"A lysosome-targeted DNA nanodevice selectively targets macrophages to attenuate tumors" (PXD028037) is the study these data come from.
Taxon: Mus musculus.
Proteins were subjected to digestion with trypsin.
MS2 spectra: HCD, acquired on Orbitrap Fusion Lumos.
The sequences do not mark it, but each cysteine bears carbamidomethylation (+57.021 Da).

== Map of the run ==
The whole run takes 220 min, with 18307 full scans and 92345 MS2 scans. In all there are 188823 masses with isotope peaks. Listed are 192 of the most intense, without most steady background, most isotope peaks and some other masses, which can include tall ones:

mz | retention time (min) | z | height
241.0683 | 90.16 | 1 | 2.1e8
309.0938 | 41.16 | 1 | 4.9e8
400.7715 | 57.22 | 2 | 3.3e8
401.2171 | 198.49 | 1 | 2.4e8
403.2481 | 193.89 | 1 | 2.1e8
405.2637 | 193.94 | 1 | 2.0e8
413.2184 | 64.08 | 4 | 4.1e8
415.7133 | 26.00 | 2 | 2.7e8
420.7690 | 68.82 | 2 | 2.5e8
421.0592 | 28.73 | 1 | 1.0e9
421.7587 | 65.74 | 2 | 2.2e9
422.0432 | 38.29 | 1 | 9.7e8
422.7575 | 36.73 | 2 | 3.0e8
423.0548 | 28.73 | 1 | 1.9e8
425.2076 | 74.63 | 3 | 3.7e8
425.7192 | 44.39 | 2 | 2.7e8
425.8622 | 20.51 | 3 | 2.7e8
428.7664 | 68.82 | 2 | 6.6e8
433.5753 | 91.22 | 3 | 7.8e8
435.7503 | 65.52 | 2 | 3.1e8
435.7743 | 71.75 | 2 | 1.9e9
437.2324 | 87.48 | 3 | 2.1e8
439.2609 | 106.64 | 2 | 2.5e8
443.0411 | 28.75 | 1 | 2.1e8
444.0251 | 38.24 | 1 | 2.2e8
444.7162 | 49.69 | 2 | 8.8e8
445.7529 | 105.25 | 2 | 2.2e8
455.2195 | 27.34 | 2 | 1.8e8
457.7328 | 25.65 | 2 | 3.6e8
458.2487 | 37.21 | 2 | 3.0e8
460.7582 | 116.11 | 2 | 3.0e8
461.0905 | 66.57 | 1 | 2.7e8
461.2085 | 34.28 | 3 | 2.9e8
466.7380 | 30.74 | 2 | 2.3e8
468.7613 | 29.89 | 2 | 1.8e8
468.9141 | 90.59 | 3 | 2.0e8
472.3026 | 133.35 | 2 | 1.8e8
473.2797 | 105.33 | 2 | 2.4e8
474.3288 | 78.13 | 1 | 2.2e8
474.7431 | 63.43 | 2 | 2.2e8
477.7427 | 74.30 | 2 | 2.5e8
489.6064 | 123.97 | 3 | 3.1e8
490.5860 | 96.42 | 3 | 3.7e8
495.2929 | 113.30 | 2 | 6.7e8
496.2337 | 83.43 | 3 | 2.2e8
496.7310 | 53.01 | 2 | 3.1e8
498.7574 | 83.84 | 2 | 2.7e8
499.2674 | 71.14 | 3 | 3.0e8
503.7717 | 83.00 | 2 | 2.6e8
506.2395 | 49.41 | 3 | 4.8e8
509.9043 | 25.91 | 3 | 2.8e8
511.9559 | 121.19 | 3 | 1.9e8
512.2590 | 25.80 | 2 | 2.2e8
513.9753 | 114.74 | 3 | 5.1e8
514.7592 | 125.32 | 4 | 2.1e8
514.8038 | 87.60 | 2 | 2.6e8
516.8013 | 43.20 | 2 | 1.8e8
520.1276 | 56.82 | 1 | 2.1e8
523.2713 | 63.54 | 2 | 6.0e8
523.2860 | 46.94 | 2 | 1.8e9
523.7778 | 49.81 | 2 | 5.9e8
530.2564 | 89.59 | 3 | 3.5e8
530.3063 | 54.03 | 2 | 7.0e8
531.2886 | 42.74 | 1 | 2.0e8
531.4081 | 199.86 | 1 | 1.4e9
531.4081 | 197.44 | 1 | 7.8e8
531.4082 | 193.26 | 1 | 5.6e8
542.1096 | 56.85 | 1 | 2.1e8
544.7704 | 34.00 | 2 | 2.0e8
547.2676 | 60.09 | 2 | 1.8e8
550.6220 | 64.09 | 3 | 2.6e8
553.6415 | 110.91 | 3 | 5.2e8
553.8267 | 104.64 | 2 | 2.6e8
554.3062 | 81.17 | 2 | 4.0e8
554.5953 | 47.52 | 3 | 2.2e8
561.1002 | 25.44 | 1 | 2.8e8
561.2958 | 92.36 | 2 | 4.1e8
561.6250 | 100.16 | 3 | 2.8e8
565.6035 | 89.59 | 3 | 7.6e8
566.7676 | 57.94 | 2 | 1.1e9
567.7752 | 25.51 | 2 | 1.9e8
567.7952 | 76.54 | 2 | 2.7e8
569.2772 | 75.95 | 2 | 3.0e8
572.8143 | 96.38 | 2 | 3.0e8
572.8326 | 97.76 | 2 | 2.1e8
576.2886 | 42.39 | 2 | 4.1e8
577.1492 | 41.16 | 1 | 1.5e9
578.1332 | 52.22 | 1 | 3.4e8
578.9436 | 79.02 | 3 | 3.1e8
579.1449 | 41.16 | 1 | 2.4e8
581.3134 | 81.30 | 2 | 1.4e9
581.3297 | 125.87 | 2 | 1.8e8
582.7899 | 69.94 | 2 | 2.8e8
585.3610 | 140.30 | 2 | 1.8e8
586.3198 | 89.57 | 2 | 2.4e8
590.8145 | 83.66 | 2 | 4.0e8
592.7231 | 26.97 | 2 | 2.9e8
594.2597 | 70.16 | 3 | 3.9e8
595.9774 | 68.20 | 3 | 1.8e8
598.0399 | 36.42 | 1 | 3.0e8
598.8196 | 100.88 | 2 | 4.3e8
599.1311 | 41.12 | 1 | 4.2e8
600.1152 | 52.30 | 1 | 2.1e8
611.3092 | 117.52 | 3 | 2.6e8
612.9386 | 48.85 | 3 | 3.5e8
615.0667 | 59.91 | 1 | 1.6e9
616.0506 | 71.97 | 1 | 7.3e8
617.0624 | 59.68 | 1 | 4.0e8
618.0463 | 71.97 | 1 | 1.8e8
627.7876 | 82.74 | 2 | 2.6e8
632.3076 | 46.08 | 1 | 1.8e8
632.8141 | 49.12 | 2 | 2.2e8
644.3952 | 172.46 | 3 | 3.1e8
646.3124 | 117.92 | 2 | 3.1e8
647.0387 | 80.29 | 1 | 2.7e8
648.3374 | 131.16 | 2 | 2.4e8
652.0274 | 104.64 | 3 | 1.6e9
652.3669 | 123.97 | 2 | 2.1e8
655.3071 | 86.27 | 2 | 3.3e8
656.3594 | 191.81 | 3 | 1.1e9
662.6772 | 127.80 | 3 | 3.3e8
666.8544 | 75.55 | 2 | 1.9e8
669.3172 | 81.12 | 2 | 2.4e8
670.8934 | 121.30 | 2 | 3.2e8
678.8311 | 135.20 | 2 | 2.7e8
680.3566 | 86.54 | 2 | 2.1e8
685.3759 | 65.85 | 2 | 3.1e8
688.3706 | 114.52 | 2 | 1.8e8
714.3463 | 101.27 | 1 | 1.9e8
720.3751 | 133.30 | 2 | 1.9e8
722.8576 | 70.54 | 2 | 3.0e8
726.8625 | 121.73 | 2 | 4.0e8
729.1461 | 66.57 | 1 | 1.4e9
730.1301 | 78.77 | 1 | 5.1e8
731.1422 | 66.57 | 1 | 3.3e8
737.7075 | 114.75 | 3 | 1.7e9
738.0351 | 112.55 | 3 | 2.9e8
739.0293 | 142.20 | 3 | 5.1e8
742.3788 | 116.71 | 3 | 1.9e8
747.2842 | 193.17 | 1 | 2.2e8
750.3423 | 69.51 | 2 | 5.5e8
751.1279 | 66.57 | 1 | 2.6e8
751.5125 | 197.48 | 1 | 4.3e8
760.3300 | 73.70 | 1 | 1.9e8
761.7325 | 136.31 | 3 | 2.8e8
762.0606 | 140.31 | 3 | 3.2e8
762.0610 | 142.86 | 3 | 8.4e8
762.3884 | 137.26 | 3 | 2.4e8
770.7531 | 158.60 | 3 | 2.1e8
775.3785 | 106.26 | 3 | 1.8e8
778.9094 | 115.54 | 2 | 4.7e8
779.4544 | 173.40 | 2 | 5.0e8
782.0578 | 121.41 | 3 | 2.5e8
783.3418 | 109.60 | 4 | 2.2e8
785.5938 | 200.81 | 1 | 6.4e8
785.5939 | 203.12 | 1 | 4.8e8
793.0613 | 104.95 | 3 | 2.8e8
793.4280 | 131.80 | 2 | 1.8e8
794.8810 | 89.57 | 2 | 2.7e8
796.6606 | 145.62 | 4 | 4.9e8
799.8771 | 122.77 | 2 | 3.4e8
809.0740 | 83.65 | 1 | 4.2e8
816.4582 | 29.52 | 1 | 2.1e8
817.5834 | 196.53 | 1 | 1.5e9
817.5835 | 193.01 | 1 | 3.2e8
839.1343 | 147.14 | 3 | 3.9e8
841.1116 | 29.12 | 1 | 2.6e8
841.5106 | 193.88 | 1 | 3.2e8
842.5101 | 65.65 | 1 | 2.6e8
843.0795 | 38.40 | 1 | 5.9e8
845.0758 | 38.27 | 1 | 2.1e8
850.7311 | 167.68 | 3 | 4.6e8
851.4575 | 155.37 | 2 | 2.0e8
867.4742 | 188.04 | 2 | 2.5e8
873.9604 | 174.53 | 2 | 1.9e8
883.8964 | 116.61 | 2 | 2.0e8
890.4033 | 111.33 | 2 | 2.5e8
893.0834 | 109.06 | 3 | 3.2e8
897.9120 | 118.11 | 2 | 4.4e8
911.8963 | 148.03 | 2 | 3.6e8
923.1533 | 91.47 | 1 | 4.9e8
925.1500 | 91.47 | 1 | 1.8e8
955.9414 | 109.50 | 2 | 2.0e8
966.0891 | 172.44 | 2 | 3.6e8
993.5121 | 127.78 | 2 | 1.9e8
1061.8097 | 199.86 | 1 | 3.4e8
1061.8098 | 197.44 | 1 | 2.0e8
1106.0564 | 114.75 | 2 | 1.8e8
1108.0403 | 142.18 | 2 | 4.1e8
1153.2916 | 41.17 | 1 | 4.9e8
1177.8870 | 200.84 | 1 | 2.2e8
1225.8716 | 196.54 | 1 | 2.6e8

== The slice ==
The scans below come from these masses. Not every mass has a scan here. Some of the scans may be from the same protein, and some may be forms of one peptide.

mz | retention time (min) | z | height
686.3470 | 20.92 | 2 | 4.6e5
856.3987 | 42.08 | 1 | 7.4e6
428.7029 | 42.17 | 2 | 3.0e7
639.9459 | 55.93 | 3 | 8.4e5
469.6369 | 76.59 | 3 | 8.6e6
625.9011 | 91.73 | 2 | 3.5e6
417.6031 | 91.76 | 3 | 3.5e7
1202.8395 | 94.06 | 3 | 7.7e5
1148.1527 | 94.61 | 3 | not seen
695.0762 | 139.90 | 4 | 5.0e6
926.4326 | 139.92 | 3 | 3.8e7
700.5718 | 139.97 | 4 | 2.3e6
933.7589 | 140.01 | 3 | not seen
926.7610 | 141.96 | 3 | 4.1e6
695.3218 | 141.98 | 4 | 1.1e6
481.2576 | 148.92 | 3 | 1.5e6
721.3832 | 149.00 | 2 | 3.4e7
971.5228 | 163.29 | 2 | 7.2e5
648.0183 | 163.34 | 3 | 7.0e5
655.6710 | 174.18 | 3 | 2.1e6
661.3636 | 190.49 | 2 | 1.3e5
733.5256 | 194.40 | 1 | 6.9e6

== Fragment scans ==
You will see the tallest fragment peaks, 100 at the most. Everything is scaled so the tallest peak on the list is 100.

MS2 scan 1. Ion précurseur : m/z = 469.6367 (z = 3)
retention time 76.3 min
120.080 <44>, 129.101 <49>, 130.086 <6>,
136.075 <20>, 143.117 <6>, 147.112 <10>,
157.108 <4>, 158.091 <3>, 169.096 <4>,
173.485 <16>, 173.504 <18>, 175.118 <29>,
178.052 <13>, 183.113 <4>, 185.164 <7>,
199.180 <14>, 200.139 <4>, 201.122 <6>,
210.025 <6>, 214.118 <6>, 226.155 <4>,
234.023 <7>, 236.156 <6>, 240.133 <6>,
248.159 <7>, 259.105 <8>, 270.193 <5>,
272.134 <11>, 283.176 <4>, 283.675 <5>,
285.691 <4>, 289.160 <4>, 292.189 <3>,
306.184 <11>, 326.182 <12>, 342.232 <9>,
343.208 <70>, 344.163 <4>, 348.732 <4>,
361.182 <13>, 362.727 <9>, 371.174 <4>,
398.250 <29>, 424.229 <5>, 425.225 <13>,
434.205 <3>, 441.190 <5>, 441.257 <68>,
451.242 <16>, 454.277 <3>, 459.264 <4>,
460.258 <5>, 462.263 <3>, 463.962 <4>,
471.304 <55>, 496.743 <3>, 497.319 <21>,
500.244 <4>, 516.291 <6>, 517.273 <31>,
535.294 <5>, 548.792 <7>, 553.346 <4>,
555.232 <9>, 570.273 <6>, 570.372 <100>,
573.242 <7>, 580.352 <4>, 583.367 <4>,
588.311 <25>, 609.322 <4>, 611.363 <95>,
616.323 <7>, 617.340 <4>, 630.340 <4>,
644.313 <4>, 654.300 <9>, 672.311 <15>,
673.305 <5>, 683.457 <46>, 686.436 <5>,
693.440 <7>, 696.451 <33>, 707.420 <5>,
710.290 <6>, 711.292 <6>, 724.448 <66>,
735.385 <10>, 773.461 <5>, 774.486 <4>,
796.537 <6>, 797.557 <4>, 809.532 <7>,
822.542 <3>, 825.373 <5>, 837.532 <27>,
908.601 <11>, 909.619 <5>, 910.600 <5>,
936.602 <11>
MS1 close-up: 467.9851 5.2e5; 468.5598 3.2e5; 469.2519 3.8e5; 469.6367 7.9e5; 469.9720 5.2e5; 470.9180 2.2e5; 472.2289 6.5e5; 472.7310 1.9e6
Identified fragments: y1+ +R at 175.118 | y3+ +PA at 343.208 | y4+ +K at 471.304 | y4++ at 236.156 | y5+ +V at 570.372 | y5++ at 285.691 | y6+ +L at 683.457 | y6++ at 342.232 | y7+ +I at 796.537 | b2+ +RL at 270.193 | b3+ +Q at 398.250 | b4+ +V at 497.319 | b5+ +N at 611.363 | b5++ at 306.184 | b6+ +I at 724.448 | b6++ at 362.727 | b7+ +L at 837.532 | b8+ +V at 936.602 | y1-H2O+ at 157.108 | y1-NH3+ at 158.091 | y3-NH3+ at 326.182 | y4-NH3+ at 454.277 | y5-NH3+ at 553.346 | b6-NH3+ at 707.420 | a5+ at 583.367 | a6+ at 696.451 | a7+ at 809.532 | a8+ at 908.601 | parent-NH3+++ at 463.962 | int PA at 169.096 | int VN at 214.118 | int KP at 226.155
Suggested sequence: RLQVNILVKPAR
Match confidence: secure, 99%

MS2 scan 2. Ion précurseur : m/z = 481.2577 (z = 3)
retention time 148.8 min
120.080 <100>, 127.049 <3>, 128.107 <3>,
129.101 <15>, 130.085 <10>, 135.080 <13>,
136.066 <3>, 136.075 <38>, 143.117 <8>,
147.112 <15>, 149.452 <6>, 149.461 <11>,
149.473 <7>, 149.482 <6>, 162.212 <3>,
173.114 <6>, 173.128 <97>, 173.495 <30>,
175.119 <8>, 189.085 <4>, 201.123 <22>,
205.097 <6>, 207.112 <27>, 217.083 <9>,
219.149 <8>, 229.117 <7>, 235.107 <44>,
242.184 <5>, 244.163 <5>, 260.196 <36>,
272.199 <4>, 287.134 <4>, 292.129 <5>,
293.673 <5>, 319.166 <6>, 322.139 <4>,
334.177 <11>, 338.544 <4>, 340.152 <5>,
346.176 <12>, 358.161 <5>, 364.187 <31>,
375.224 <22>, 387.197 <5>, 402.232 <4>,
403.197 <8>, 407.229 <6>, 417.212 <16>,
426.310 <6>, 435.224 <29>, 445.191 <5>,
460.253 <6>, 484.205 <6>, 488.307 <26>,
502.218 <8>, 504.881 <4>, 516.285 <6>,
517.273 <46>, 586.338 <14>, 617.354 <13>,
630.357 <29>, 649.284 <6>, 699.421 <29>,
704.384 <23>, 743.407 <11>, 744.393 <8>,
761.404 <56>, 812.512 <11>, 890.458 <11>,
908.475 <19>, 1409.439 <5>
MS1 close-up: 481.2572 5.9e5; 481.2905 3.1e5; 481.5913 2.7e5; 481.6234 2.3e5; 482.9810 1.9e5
Identified fragments: y1+ +K at 147.112 | y2+ +L at 260.196 | y3+ +D at 375.224 | y4+ +I at 488.307 | y5+ +E at 617.354 | y6+ +S at 704.384 | y7+ +G at 761.404 | y8+ +F at 908.475 | b2+ +SI at 201.123 | b3+ +Y at 364.187 | b4+ +A at 435.224 | y1-H2O+ at 129.101 | y1-NH3+ at 130.085 | y2-H2O+ at 242.184 | y8-H2O+ at 890.458 | b3-H2O+ at 346.176 | b4-H2O+ at 417.212 | b5-H2O+ at 516.285 | a2+ at 173.128 | a4+ at 407.229 | int SE-CO at 189.085 | int FG at 205.097 | int YA-CO at 207.112 | int SE at 217.083 | int ID at 229.117 | int YA at 235.107 | int FGS at 292.129 | int YAV at 334.177 | int EID-H2O at 340.152 | int EID at 358.161 | int SEID at 445.191 | Imm-F at 120.080 | Imm-Y at 136.075
Suggested sequence: SIYAVFGSEIDLK
Match confidence: secure, 99%

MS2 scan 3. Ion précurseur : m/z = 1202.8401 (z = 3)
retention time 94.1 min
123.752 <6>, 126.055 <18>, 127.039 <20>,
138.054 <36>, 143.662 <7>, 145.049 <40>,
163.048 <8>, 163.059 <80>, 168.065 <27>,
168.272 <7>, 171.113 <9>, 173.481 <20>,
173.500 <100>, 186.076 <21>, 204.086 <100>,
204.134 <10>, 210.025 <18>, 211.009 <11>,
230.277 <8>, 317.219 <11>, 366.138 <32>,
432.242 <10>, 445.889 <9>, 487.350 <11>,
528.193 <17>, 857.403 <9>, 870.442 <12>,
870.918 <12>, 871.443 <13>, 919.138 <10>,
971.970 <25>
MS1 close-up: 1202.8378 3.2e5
Identified fragments: none made
Suggested sequence: none found

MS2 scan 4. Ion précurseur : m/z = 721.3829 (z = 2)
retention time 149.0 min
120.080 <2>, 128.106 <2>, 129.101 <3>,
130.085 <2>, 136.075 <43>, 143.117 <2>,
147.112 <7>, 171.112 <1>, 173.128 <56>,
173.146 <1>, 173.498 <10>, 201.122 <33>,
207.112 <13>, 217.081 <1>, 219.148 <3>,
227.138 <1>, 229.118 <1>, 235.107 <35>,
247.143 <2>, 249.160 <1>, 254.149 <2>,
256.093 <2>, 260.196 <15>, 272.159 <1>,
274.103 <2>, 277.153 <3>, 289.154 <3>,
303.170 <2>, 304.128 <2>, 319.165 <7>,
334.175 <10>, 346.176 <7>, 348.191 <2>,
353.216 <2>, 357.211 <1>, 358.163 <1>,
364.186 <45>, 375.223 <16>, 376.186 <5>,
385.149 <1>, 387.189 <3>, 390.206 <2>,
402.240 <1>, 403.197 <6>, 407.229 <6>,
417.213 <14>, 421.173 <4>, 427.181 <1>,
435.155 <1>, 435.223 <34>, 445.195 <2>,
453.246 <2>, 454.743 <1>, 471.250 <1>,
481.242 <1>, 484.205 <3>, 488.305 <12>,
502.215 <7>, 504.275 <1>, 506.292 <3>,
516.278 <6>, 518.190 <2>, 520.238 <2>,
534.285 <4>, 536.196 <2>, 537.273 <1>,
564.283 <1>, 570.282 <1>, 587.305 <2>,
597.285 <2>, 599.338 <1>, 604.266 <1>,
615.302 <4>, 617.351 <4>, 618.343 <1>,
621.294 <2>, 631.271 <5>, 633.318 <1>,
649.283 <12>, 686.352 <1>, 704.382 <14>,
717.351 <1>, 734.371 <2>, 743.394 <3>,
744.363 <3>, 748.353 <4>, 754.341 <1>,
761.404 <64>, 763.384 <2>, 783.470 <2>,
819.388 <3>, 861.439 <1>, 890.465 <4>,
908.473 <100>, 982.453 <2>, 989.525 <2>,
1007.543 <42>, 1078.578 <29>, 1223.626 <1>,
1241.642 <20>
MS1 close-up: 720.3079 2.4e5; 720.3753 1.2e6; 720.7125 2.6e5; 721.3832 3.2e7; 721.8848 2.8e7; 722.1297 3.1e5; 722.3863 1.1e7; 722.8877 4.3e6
Same neutral mass as scan 2, in a different charge state and at about the same time. The peaks in common include that scan's y1+, y2+, y3+, y4+, y5+, y6+, y7+ and y8+.
Identified fragments: y1+ +K at 147.112 | y2+ +L at 260.196 | y3+ +D at 375.223 | y4+ +I at 488.305 | y5+ +E at 617.351 | y6+ +S at 704.382 | y7+ +G at 761.404 | y8+ +F at 908.473 | y8++ at 454.743 | y9+ +V at 1007.543 | y9++ at 504.275 | y10+ +A at 1078.578 | y11+ +Y at 1241.642 | b2+ +SI at 201.122 | b3+ +Y at 364.186 | b4+ +A at 435.223 | b5+ +V at 534.285 | y1-H2O+ at 129.101 | y1-NH3+ at 130.085 | y3-H2O+ at 357.211 | y5-H2O+ at 599.338 | y7-H2O+ at 743.394 | y8-H2O+ at 890.465 | y9-H2O+ at 989.525 | y11-H2O+ at 1223.626 | b3-H2O+ at 346.176 | b4-H2O+ at 417.213 | b5-H2O+ at 516.278 | a2+ at 173.128 | a4+ at 407.229 | int AV-CO at 143.117 | int AV at 171.112 | int YA-CO at 207.112 | int SE at 217.081 | int VF-CO at 219.148 | int ID at 229.118 | int YA at 235.107 | int VF at 247.143 | int IY-CO at 249.160 | int GSE-H2O at 256.093 | int GSE at 274.103 | int IY at 277.153 | int YAV at 334.175 | int IYA at 348.191 | int EID at 358.163 | int GSEI at 387.189 | int FGSE at 421.173 | int SEID at 445.195 | int YAVF at 481.242 | Imm-F at 120.080 | Imm-Y at 136.075
Suggested sequence: SIYAVFGSEIDLK
Match confidence: secure, 99%

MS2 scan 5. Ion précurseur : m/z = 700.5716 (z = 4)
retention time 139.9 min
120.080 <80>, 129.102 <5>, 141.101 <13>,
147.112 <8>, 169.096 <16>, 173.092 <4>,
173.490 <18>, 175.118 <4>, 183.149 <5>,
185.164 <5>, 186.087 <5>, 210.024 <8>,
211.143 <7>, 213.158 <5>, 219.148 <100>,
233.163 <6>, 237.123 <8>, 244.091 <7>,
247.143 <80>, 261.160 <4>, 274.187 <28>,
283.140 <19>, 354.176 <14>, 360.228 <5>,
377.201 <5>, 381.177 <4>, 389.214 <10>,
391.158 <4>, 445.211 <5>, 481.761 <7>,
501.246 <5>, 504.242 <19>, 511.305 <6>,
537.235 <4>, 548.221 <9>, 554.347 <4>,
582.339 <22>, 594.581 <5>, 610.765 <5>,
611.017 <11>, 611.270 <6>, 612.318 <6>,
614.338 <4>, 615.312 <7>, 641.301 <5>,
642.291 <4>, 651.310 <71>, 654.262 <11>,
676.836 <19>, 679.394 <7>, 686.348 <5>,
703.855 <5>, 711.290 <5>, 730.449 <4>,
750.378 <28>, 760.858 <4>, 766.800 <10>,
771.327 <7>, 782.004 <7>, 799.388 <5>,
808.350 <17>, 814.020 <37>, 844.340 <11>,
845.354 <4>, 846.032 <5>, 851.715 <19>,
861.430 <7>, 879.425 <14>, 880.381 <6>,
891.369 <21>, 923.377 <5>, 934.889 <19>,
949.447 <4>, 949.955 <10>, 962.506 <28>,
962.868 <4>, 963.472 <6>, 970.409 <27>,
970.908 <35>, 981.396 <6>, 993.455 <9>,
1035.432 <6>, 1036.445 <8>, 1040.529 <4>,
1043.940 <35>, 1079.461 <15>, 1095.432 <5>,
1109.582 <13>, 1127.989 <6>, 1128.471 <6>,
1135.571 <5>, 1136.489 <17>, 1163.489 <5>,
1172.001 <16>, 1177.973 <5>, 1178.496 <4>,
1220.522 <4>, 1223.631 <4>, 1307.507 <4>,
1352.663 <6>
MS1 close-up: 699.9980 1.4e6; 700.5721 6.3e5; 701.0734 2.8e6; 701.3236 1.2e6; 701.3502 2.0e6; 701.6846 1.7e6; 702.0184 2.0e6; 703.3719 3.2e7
Identified fragments: none made
Suggested sequence: not identified

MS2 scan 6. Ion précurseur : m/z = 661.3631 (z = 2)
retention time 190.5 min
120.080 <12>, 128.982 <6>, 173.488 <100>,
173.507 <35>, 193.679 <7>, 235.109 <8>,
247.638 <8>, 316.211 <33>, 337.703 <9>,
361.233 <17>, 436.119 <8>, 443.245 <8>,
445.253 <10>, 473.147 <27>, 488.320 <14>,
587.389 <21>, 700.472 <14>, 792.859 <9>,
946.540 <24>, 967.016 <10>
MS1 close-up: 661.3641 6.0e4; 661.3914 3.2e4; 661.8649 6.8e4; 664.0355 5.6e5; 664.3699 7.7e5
Identified fragments: y4+ at 488.320 | y5+ +V at 587.389 | y6+ +L at 700.472 | y8+ +DM at 946.540 | a2+ at 235.109 | Imm-F at 120.080
Suggested sequence: FDIDMLVSLLR
Match confidence: probable, 90%

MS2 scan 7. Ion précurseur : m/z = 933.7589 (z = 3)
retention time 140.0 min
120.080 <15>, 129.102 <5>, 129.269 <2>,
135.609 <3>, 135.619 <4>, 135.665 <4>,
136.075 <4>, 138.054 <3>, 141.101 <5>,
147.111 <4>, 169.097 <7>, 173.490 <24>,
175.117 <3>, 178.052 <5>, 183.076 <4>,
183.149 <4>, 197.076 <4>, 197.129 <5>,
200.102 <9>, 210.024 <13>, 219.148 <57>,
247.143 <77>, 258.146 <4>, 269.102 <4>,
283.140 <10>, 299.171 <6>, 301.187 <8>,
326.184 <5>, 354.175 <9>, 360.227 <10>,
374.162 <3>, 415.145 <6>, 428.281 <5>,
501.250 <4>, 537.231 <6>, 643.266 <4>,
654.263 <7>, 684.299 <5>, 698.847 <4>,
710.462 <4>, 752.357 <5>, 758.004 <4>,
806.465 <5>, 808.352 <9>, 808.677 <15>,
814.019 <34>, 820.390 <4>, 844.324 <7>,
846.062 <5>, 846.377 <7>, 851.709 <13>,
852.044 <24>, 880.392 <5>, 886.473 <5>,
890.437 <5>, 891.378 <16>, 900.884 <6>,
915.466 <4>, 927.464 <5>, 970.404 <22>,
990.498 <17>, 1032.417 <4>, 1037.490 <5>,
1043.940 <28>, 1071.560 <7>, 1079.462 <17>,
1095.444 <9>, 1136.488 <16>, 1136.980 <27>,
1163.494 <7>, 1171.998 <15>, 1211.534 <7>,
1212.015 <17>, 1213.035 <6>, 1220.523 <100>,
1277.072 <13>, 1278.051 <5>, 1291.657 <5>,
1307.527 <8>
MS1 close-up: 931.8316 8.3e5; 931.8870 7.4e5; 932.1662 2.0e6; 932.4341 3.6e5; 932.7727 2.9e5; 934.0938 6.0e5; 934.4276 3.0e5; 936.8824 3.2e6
Identified fragments: none made
Suggested sequence: none found

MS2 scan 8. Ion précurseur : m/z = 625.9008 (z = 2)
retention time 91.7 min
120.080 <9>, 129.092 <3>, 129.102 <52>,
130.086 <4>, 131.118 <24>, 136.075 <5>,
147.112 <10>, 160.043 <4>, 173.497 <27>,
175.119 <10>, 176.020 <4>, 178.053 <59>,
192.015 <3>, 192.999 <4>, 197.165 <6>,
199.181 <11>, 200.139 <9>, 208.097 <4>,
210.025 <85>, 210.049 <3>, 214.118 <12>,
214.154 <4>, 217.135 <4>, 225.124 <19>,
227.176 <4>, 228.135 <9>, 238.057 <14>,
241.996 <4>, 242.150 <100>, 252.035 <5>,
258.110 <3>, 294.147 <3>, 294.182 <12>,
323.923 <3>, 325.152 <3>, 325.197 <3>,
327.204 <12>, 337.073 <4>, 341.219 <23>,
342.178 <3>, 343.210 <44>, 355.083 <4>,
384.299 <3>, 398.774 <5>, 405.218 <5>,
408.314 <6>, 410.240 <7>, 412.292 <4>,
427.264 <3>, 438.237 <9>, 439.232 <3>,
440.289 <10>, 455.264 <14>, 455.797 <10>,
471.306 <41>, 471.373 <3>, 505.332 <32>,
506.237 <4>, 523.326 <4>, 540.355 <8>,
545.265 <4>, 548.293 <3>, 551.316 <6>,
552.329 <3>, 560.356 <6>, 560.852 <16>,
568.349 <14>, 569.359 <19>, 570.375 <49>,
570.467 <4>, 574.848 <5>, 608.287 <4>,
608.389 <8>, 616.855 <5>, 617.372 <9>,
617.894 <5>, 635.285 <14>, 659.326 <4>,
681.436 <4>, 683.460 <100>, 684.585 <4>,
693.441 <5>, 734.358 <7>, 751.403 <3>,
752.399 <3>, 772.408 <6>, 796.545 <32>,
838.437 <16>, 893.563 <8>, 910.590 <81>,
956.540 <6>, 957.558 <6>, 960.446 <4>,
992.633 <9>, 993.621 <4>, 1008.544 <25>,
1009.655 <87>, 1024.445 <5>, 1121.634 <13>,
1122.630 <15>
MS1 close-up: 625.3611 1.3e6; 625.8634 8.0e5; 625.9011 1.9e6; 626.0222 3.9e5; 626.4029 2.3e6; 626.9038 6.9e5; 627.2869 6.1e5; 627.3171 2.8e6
Against scan 1, this peptide measures about 156.10 Da lighter. Recurring here: that scan's y1+, y3+, y4+, y5+, y6+ and y7+. Moved by the same mass: scan 1's b3+ to 242.150 (b2+ here), b4+ to 341.219 (b3+ here), b5+ to 455.264 (b4+ here), b6+ to 568.349 (b5+ here), b7+ to 681.436 (b6+ here).
Identified fragments: y1+ +R at 175.119 | y3+ +PA at 343.210 | y4+ +K at 471.306 | y5+ +V at 570.375 | y6+ +L at 683.460 | y7+ +I at 796.545 | y7++ at 398.774 | y8+ +N at 910.590 | y8++ at 455.797 | y9+ +V at 1009.655 | y9++ at 505.332 | y10++ +Q at 569.359 | b2+ +LQ at 242.150 | b3+ +V at 341.219 | b4+ +N at 455.264 | b5+ +I at 568.349 | b6+ +L at 681.436 | y8-NH3+ at 893.563 | y9-NH3+ at 992.633 | y10-NH3++ at 560.852 | b2-NH3+ at 225.124 | b4-NH3+ at 438.237 | b5-NH3+ at 551.316 | a2+ at 214.154 | a5+ at 540.355 | int IL-CO at 199.181 | int QV-CO at 200.139 | int VN at 214.118 | int IL at 227.176 | int QV at 228.135 | int VNI at 327.204 | int QVN at 342.178 | int VNIL at 440.289
Suggested sequence: LQVNILVKPAR
Match confidence: secure, 99%

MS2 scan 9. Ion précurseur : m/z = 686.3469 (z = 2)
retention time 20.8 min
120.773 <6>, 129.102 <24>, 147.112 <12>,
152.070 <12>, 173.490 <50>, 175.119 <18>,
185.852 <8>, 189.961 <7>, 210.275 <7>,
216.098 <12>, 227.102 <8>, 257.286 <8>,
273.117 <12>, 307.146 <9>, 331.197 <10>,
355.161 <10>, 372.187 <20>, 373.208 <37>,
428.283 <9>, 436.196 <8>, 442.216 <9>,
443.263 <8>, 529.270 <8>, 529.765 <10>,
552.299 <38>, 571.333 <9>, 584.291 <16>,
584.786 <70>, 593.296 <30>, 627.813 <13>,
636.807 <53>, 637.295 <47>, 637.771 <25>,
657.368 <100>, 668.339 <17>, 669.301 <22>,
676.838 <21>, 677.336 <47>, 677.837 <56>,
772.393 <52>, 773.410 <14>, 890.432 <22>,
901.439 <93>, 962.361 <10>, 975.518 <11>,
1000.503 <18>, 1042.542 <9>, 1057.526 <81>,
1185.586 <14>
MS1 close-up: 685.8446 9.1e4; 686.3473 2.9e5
Identified fragments: y1+ +R at 175.119 | y6+ at 657.368 | y7+ +D at 772.393 | y8+ +E at 901.439 | y9+ +V at 1000.503 | y10+ +G at 1057.526 | y10++ at 529.270 | y11+ +Q at 1185.586 | y11++ at 593.296 | y12++ +S at 636.807 | b4+ at 372.187 | y8-H2O++ at 442.216 | y11-H2O++ at 584.291 | y11-NH3++ at 584.786 | y12-H2O++ at 627.813 | b4-NH3+ at 355.161 | parent-H2O++ at 677.336 | parent-NH3++ at 677.837 | int SQ at 216.098 | int PE at 227.102 | int SQG at 273.117
Suggested sequence: VSQGVEDGPEAKR
Match confidence: secure, 99%

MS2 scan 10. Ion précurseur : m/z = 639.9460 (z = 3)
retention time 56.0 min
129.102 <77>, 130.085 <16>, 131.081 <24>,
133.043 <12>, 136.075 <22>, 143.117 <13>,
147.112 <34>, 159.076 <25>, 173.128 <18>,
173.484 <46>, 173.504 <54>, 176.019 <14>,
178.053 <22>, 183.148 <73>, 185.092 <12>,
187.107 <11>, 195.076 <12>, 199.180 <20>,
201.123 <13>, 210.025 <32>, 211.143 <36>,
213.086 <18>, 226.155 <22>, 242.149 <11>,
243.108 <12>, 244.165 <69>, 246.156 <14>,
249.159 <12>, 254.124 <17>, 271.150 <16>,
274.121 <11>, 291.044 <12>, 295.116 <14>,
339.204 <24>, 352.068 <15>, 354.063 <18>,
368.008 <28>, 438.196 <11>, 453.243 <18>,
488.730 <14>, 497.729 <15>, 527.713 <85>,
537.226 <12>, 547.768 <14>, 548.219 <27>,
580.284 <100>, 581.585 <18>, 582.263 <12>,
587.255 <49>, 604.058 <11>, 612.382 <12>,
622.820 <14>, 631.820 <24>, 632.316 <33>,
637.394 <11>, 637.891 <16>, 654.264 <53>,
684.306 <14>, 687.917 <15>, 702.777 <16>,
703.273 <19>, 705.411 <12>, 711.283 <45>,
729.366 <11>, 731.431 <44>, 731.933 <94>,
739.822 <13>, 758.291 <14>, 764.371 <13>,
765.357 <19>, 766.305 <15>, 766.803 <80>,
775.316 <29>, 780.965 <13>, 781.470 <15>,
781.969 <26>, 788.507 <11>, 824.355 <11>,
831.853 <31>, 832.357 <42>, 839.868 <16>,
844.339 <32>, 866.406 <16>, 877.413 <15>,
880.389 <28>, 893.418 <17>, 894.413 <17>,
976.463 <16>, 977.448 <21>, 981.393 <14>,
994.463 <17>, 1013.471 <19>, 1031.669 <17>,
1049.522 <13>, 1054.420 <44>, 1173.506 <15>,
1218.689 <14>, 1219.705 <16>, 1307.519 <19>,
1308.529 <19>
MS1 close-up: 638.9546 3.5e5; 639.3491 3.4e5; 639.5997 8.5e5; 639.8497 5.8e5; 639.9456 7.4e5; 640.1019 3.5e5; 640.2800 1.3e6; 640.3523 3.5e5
Identified fragments: y1+ +K at 147.112 | y4+ +CTE at 537.226 | y5+ +F at 684.306 | y6+ +C at 844.339 | y7+ +H at 981.393 | y8++ +N at 548.219 | y10+ +PD at 1307.519 | y10++ at 654.264 | y11++ +N at 711.283 | y12++ +Q at 775.316 | y13++ +L at 831.853 | y14++ +P at 880.389 | y14+++ at 587.255 | b2+ +AS at 159.076 | y1-H2O+ at 129.102 | y1-NH3+ at 130.085 | y11-NH3++ at 702.777 | y12-H2O++ at 766.305 | y12-NH3++ at 766.803 | a2+ at 131.081 | int PLQ at 339.204 | int PLQN at 453.243 | Imm-C(cam) at 133.043 | y11-NH3++ isotope at 703.273 | y13++ isotope at 832.357 | y10+ isotope at 1308.529
Suggested sequence: ASPLQNPDNHCFCTEK
Match confidence: secure, 99%

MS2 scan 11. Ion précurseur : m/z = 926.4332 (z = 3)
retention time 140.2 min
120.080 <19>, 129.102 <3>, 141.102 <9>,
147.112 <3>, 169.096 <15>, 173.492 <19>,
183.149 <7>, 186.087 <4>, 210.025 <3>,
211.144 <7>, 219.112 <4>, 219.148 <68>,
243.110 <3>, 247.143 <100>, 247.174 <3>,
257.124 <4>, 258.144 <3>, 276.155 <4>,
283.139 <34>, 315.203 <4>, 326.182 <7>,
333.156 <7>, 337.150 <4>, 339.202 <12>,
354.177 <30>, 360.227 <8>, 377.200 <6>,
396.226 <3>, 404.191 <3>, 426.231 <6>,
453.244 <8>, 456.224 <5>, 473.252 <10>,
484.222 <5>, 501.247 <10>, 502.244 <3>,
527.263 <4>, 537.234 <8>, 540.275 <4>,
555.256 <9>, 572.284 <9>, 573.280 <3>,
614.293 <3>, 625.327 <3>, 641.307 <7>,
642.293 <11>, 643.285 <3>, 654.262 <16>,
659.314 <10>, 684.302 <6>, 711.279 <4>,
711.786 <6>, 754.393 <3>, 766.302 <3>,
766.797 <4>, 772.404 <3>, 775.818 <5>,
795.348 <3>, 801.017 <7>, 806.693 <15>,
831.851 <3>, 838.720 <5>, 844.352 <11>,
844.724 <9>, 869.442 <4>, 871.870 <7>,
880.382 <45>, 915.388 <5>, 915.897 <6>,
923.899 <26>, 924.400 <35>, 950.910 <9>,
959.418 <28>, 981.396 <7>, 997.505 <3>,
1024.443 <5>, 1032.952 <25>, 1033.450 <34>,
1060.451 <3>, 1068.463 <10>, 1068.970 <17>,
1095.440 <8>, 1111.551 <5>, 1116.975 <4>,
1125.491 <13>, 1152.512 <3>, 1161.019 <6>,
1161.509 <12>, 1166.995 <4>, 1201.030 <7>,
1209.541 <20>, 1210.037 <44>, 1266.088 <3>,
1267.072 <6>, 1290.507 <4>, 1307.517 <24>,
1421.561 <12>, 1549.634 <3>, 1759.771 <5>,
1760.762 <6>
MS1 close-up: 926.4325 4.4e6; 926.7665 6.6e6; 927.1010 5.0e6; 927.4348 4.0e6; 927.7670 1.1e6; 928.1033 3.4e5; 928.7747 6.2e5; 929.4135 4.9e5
Relative to scan 10, this peptide measures about 859.46 Da heavier. The peaks in common include that scan's y4+, y5+, y7+, y10+, y10++, y11++, y13++ and y14++.
Identified fragments: y1+ +K at 147.112 | y2+ +E at 276.155 | y3+ +T at 377.200 | y4+ +C at 537.234 | y5+ +F at 684.302 | y7+ +HC at 981.396 | y8+ +N at 1095.440 | y10+ +PD at 1307.517 | y10++ at 654.262 | y11+ +N at 1421.561 | y11++ at 711.279 | y12+ +Q at 1549.634 | y13++ +L at 831.851 | y14+ +P at 1759.771 | y14++ at 880.382 | y15++ +S at 923.899 | y16++ +A at 959.418 | y17++ +F at 1032.952 | y18++ +A at 1068.463 | y19++ +N at 1125.491 | y20++ +A at 1161.019 | y21++ +P at 1209.541 | y21+++ at 806.693 | y22++ +L at 1266.088 | b2+ +FV at 247.143 | b3+ +L at 360.227 | b21++ at 1201.030 | y1-H2O+ at 129.102 | y2-H2O+ at 258.144 | y10-NH3+ at 1290.507 | y12-H2O++ at 766.302 | y12-NH3++ at 766.797 | y14-NH3++ at 871.870 | y15-NH3++ at 915.388 | y16-NH3++ at 950.910 | y17-NH3++ at 1024.443 | y19-NH3++ at 1116.975 | y20-NH3++ at 1152.512 | b6-NH3+ at 625.327 | a2+ at 219.148 | int PA-CO at 141.102 | int PA at 169.096 | int LP-CO at 183.149 | int AN at 186.087 | int LP at 211.144 | int AF at 219.112 | int QN at 243.110 | int ANA at 257.124 | int PAN at 283.139 | int NAF at 333.156 | int PLQ at 339.202 | int PANA at 354.177 | int LPAN at 396.226 | int ANAF at 404.191 | int PLQN at 453.244 | int PANAF at 501.247 | int PANAFA at 572.284 | Imm-F at 120.080 | y11++ isotope at 711.786 | y15-NH3++ isotope at 915.897 | y15++ isotope at 924.400 | y17++ isotope at 1033.450 | y18++ isotope at 1068.970 | y21++ isotope at 1210.037 | y14+ isotope at 1760.762
Suggested sequence: FVLPANAFASPLQNPDNHCFCTEK
Match confidence: secure, 99%

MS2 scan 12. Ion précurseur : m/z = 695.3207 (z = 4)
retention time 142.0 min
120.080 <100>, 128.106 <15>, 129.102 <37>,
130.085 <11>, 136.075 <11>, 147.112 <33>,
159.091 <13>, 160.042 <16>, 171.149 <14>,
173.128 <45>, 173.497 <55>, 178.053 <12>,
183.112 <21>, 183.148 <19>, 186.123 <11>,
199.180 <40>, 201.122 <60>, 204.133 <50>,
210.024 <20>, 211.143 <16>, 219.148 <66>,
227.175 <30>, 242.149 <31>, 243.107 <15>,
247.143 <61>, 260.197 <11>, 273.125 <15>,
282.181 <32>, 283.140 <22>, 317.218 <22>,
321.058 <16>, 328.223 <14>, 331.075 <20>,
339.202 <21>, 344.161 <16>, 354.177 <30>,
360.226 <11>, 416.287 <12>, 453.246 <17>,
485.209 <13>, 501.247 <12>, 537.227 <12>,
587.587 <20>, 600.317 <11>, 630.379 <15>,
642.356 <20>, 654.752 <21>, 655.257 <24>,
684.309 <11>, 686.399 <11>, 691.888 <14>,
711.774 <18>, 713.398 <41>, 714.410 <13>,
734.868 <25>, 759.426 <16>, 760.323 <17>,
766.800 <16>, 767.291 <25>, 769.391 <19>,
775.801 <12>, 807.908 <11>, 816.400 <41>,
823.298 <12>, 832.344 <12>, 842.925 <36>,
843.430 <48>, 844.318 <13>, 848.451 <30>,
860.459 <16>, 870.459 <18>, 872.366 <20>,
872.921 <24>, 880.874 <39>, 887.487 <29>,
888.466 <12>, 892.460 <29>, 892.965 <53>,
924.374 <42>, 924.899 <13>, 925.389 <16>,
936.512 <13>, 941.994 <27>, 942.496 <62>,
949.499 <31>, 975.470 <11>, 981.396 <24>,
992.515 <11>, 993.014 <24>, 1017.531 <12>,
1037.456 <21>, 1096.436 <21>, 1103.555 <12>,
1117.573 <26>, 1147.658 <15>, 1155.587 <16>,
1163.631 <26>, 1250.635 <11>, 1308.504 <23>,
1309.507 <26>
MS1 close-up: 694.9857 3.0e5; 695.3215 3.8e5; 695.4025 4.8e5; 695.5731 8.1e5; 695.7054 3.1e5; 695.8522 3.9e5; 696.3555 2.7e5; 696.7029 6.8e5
Against scan 11, this peptide measures about 0.98 Da heavier. The peaks in common include scan 11's b2+, b3+, y1+, y4+, y5+ and y7+. Shifted by that mass, divided by the ion's charge: that scan's y8+ to 1096.436, y10+ to 1308.504, y10++ to 654.752, y11++ to 711.774, y13++ to 832.344.
Identified fragments: y1+ +K at 147.112 | y4+ +CTE at 537.227 | y5+ +F at 684.309 | y6+ +C at 844.318 | y7+ +H at 981.396 | y8+ +N(+0.98) at 1096.436 | y10+ +PD at 1308.504 | y10++ at 654.752 | y11++ +N at 711.774 | y12++ +Q at 775.801 | y13++ +L at 832.344 | y14++ +P at 880.874 | y14+++ at 587.587 | y15++ +S at 924.374 | b2+ +FV at 247.143 | b3+ +L at 360.226 | b6+ +PAN at 642.356 | b7+ +A at 713.398 | b8+ +F at 860.459 | y1-H2O+ at 129.102 | y1-NH3+ at 130.085 | y12-H2O++ at 766.800 | y12-NH3++ at 767.291 | y14-NH3++ at 872.366 | b8-NH3+ at 843.430 | a2+ at 219.148 | int LPA at 282.181 | int PAN at 283.140 | int PLQ at 339.202 | int PANA at 354.177 | int PLQN at 453.246 | int PANAF at 501.247 | Imm-F at 120.080 | y10++ isotope at 655.257 | y10+ isotope at 1309.507
Suggested sequence: FVLPANAFASPLQNPDN(+0.98)HCFCTEK
Match confidence: probable, 95%

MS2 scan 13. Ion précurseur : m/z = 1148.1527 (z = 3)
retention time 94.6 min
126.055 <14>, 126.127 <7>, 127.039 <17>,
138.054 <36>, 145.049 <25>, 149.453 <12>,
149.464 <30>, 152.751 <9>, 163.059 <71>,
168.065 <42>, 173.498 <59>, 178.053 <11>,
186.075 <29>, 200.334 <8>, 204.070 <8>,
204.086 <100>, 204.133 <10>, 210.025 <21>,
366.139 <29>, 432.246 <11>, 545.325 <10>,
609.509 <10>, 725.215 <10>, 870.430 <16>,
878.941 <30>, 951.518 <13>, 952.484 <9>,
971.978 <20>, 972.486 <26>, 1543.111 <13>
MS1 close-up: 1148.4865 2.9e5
Identified fragments: y2+ +GK at 204.133 | y4+ +DI at 432.246 | y5+ +L at 545.325 | y9+ at 951.518 | HexNAc fragment oxonium at 138.054 | HexNAc-2H2O oxonium at 168.065 | HexNAc-H2O oxonium at 186.075 | HexNAc oxonium at 204.086 | HexHexNAc oxonium at 366.139 | Y0++ at 870.430 | Y1++ at 971.978 | Y1++ isotope at 972.486
Suggested sequence: VISNNCTSYGVLDIGK with an N-glycan of composition HexNAc2Hex8 (+1702.581 Da) (unlocalised)
Match confidence: probable, 90%

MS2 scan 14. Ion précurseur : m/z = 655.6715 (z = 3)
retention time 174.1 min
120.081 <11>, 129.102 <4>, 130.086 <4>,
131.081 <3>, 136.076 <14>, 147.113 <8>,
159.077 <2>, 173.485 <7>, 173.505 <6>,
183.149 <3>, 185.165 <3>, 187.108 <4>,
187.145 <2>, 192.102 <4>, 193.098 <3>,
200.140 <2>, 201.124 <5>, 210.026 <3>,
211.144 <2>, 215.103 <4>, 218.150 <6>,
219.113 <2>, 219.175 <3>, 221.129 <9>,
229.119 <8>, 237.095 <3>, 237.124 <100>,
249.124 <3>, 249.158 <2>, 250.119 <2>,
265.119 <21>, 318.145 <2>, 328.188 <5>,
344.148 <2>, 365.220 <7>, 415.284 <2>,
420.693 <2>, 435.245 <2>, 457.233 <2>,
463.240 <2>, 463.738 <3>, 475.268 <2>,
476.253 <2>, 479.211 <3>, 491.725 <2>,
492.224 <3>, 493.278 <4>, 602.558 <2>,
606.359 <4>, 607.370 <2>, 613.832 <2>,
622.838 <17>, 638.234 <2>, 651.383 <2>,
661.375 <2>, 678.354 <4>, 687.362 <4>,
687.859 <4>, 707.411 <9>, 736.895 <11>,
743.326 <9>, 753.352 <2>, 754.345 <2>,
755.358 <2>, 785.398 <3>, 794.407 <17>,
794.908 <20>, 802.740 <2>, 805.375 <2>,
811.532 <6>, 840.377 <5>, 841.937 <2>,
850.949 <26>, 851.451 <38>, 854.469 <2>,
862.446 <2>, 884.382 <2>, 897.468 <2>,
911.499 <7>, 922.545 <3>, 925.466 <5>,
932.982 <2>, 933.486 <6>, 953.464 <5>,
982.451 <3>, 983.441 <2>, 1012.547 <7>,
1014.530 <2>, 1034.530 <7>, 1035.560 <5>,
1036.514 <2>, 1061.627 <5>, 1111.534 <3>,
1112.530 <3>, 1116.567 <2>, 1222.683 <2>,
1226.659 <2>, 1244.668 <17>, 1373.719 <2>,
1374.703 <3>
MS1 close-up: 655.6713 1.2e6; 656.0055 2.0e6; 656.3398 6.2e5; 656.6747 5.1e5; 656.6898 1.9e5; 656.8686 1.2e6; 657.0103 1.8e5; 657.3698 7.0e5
Identified fragments: y1+ +K at 147.113 | y2+ +A at 218.150 | y3+ +F at 365.220 | y4+ +Q at 493.278 | y5+ +L at 606.359 | y6+ +T at 707.411 | y7+ +F at 854.469 | y8+ +G at 911.499 | y9+ +T at 1012.547 | y11+ +PI at 1222.683 | y12+ +E(+21.98) at 1373.719 | y12++ at 687.362 | y13++ +V at 736.895 | y14++ +D at 794.407 | y15++ +L at 850.949 | b2+ +TY at 265.119 | b6+ at 743.326 | b7+ +P at 840.377 | b8+ +I at 953.464 | b10+ +TG at 1111.534 | y1-H2O+ at 129.102 | y1-NH3+ at 130.086 | y2-H2O+ at 200.140 | y2-NH3+ at 201.124 | y4-H2O+ at 475.268 | y4-NH3+ at 476.253 | y12-H2O++ at 678.354 | y14-H2O++ at 785.398 | y15-H2O++ at 841.937 | a2+ at 237.124 | a8+ at 925.466 | int TG-CO at 131.081 | int TG at 159.077 | int PI-CO at 183.149 | int DV-CO at 187.108 | int PI at 211.144 | int DV at 215.103 | int FA at 219.113 | int FT-CO at 221.129 | int LD at 229.119 | int FT at 249.124 | int LDV at 328.188 | int LDVE(+21.98) at 479.211 | Imm-F at 120.081 | Imm-Y at 136.076 | y12++ isotope at 687.859 | y14++ isotope at 794.908 | y15++ isotope at 851.451 | b10+ isotope at 1112.530
Suggested sequence: TYLDVEPITGFTLQFAK and a sodium ion in place of a proton (+21.982 Da), position not fixed by the fragments
Match confidence: probable, 90%

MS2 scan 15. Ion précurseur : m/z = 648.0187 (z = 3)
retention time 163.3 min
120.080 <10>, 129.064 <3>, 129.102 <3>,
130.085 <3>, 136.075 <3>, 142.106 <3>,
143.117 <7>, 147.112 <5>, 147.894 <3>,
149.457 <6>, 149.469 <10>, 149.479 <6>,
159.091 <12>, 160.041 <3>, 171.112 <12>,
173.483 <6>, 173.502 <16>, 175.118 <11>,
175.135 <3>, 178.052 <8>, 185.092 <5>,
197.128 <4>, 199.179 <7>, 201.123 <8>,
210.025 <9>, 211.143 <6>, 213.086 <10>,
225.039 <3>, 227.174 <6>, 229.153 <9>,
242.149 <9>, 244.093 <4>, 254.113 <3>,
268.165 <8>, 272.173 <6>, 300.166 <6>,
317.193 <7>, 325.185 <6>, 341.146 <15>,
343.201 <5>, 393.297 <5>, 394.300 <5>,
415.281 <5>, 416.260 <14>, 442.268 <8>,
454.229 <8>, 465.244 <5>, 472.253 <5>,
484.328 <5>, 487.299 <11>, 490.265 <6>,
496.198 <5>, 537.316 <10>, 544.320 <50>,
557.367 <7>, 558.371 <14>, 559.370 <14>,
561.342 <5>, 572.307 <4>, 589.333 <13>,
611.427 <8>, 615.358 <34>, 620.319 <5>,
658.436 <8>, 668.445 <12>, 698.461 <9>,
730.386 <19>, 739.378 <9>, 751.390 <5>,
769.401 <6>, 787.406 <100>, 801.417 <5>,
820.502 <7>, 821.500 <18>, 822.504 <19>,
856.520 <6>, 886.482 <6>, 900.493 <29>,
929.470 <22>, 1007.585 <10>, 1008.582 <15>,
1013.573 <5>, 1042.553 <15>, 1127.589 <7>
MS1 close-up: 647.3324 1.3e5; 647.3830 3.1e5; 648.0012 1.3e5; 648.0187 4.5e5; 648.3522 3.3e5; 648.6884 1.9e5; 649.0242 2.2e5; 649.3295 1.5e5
Identified fragments: y1+ +R at 175.118 | y3+ +AA at 317.193 | y4+ +V at 416.260 | y5+ +A at 487.299 | y6+ +G at 544.320 | y7+ +A at 615.358 | y8+ +D at 730.386 | y9+ +G at 787.406 | y10+ +L at 900.493 | y11+ +L at 1013.573 | b2+ +VT at 201.123 | b4+ +LQ at 442.268 | b5+ +F at 589.333 | b7+ +PD at 801.417 | b8+ +Q at 929.470 | b9+ +L at 1042.553 | y3-NH3+ at 300.166 | y9-H2O+ at 769.401 | y13-NH3++ at 620.319 | b5-NH3+ at 572.307 | a5+ at 561.342 | int LG-CO at 143.117 | int LG at 171.112 | int PD-CO at 185.092 | int LL-CO at 199.179 | int PD at 213.086 | int LL at 227.174 | int LQ at 242.149 | int DQ at 244.093 | int TLQ-H2O at 325.185 | int PDQ at 341.146 | int TLQ at 343.201 | int PDQL at 454.229 | int TLQF at 490.265 | Imm-F at 120.080
Suggested sequence: VTLQFPDQLLGDAGAVAAR
Match confidence: secure, 99%

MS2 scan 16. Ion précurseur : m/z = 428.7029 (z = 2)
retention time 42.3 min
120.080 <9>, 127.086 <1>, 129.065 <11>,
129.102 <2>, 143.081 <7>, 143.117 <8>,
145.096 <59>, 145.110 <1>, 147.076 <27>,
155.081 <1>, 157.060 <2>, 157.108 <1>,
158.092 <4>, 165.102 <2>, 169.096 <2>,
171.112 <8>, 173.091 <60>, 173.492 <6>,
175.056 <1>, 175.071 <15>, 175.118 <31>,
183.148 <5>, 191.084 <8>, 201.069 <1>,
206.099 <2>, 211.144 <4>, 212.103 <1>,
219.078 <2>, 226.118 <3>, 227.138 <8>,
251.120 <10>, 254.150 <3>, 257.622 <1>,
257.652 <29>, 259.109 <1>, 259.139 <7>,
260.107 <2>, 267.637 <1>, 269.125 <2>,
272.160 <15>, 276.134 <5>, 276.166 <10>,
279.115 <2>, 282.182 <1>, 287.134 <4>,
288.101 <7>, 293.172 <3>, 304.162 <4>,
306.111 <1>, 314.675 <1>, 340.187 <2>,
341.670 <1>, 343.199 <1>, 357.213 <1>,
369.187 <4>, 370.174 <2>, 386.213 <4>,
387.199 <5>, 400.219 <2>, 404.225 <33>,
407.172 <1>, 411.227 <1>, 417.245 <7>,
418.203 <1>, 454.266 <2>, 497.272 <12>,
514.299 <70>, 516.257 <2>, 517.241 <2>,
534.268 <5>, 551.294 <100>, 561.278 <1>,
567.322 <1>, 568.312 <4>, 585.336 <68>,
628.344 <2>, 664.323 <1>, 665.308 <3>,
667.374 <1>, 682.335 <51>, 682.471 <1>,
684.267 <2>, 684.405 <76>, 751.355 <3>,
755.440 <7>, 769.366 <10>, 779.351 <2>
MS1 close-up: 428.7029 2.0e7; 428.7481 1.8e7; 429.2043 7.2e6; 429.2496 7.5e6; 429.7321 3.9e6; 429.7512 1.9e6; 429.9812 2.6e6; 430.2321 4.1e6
Identified fragments: y1+ +R at 175.118 | y2+ +T at 276.166 | y3+ +Q at 404.225 | y4+ +F at 551.294 | y5+ +M at 682.335 | y5++ at 341.670 | y6+ +S at 769.366 | b2+ +SS at 175.071 | b3+ +M at 306.111 | y1-H2O+ at 157.108 | y1-NH3+ at 158.092 | y2-NH3+ at 259.139 | y3-H2O+ at 386.213 | y3-NH3+ at 387.199 | y4-NH3+ at 534.268 | y4-NH3++ at 267.637 | y5-H2O+ at 664.323 | y5-NH3+ at 665.308 | y6-H2O+ at 751.355 | b2-H2O+ at 157.060 | b3-H2O+ at 288.101 | a2+ at 147.076 | int MFQ at 407.172 | Imm-F at 120.080
Suggested sequence: SSMFQTR
Match confidence: secure, 99%
Another precursor seems to contribute: TAVAPIER, 2+, precursor 428.75. Ions: b2+ at 173.091 | b3+ at 272.160 | y2+ at 304.162 | b4+ at 343.199 | y3+ at 417.245 | y4+ at 514.299 | y5+ at 585.336 | y6+ at 684.405 | y7+ at 755.440

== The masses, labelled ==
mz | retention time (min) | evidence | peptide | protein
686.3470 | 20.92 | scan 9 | VSQGVEDGPEAKR | Sae1
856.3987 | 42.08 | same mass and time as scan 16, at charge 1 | SSMFQTR | Cd36
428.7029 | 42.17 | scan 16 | SSMFQTR | Cd36
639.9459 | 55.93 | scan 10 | ASPLQNPDNHCFCTEK | Cd36
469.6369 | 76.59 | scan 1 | RLQVNILVKPAR | Cd36
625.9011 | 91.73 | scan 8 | LQVNILVKPAR | Cd36
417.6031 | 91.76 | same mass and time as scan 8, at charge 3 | LQVNILVKPAR | Cd36
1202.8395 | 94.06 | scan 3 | unknown | -
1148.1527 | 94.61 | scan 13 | VISNNCTSYGVLDIGK and an N-glycan of composition HexNAc2Hex8 (+1702.581 Da), position not fixed by the fragments | Cd36
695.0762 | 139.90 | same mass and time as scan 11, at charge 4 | FVLPANAFASPLQNPDNHCFCTEK | Cd36
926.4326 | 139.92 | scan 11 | FVLPANAFASPLQNPDNHCFCTEK | Cd36
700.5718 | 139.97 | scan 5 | unknown | -
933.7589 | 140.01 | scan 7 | unknown | -
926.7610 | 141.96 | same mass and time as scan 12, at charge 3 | FVLPANAFASPLQNPDN(+0.98)HCFCTEK | Cd36
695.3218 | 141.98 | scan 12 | FVLPANAFASPLQNPDN(+0.98)HCFCTEK | Cd36
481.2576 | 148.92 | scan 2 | SIYAVFGSEIDLK | Cd36
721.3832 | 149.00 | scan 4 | SIYAVFGSEIDLK | Cd36
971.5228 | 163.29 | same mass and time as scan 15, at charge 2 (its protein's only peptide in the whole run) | VTLQFPDQLLGDAGAVAAR | Dph2 (rests on one peptide)
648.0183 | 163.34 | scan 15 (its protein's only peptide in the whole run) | VTLQFPDQLLGDAGAVAAR | Dph2 (rests on one peptide)
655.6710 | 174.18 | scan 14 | TYLDVEPITGFTLQFAK with a sodium ion in place of a proton (+21.982 Da) (unlocalised) | Cd36
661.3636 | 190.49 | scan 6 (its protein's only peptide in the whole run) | FDIDMLVSLLR | Malsu1 (rests on one peptide)
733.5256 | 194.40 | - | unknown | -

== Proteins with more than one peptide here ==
- Scans 1, 2, 4, 8, 10, 11, 12, 13, 14 and 16: 8 peptides of Platelet glycoprotein 4 (Cd36, Q08857). These scans cover residues 167-173, 274-286, 293-332 and 369-397 of its 472 residues.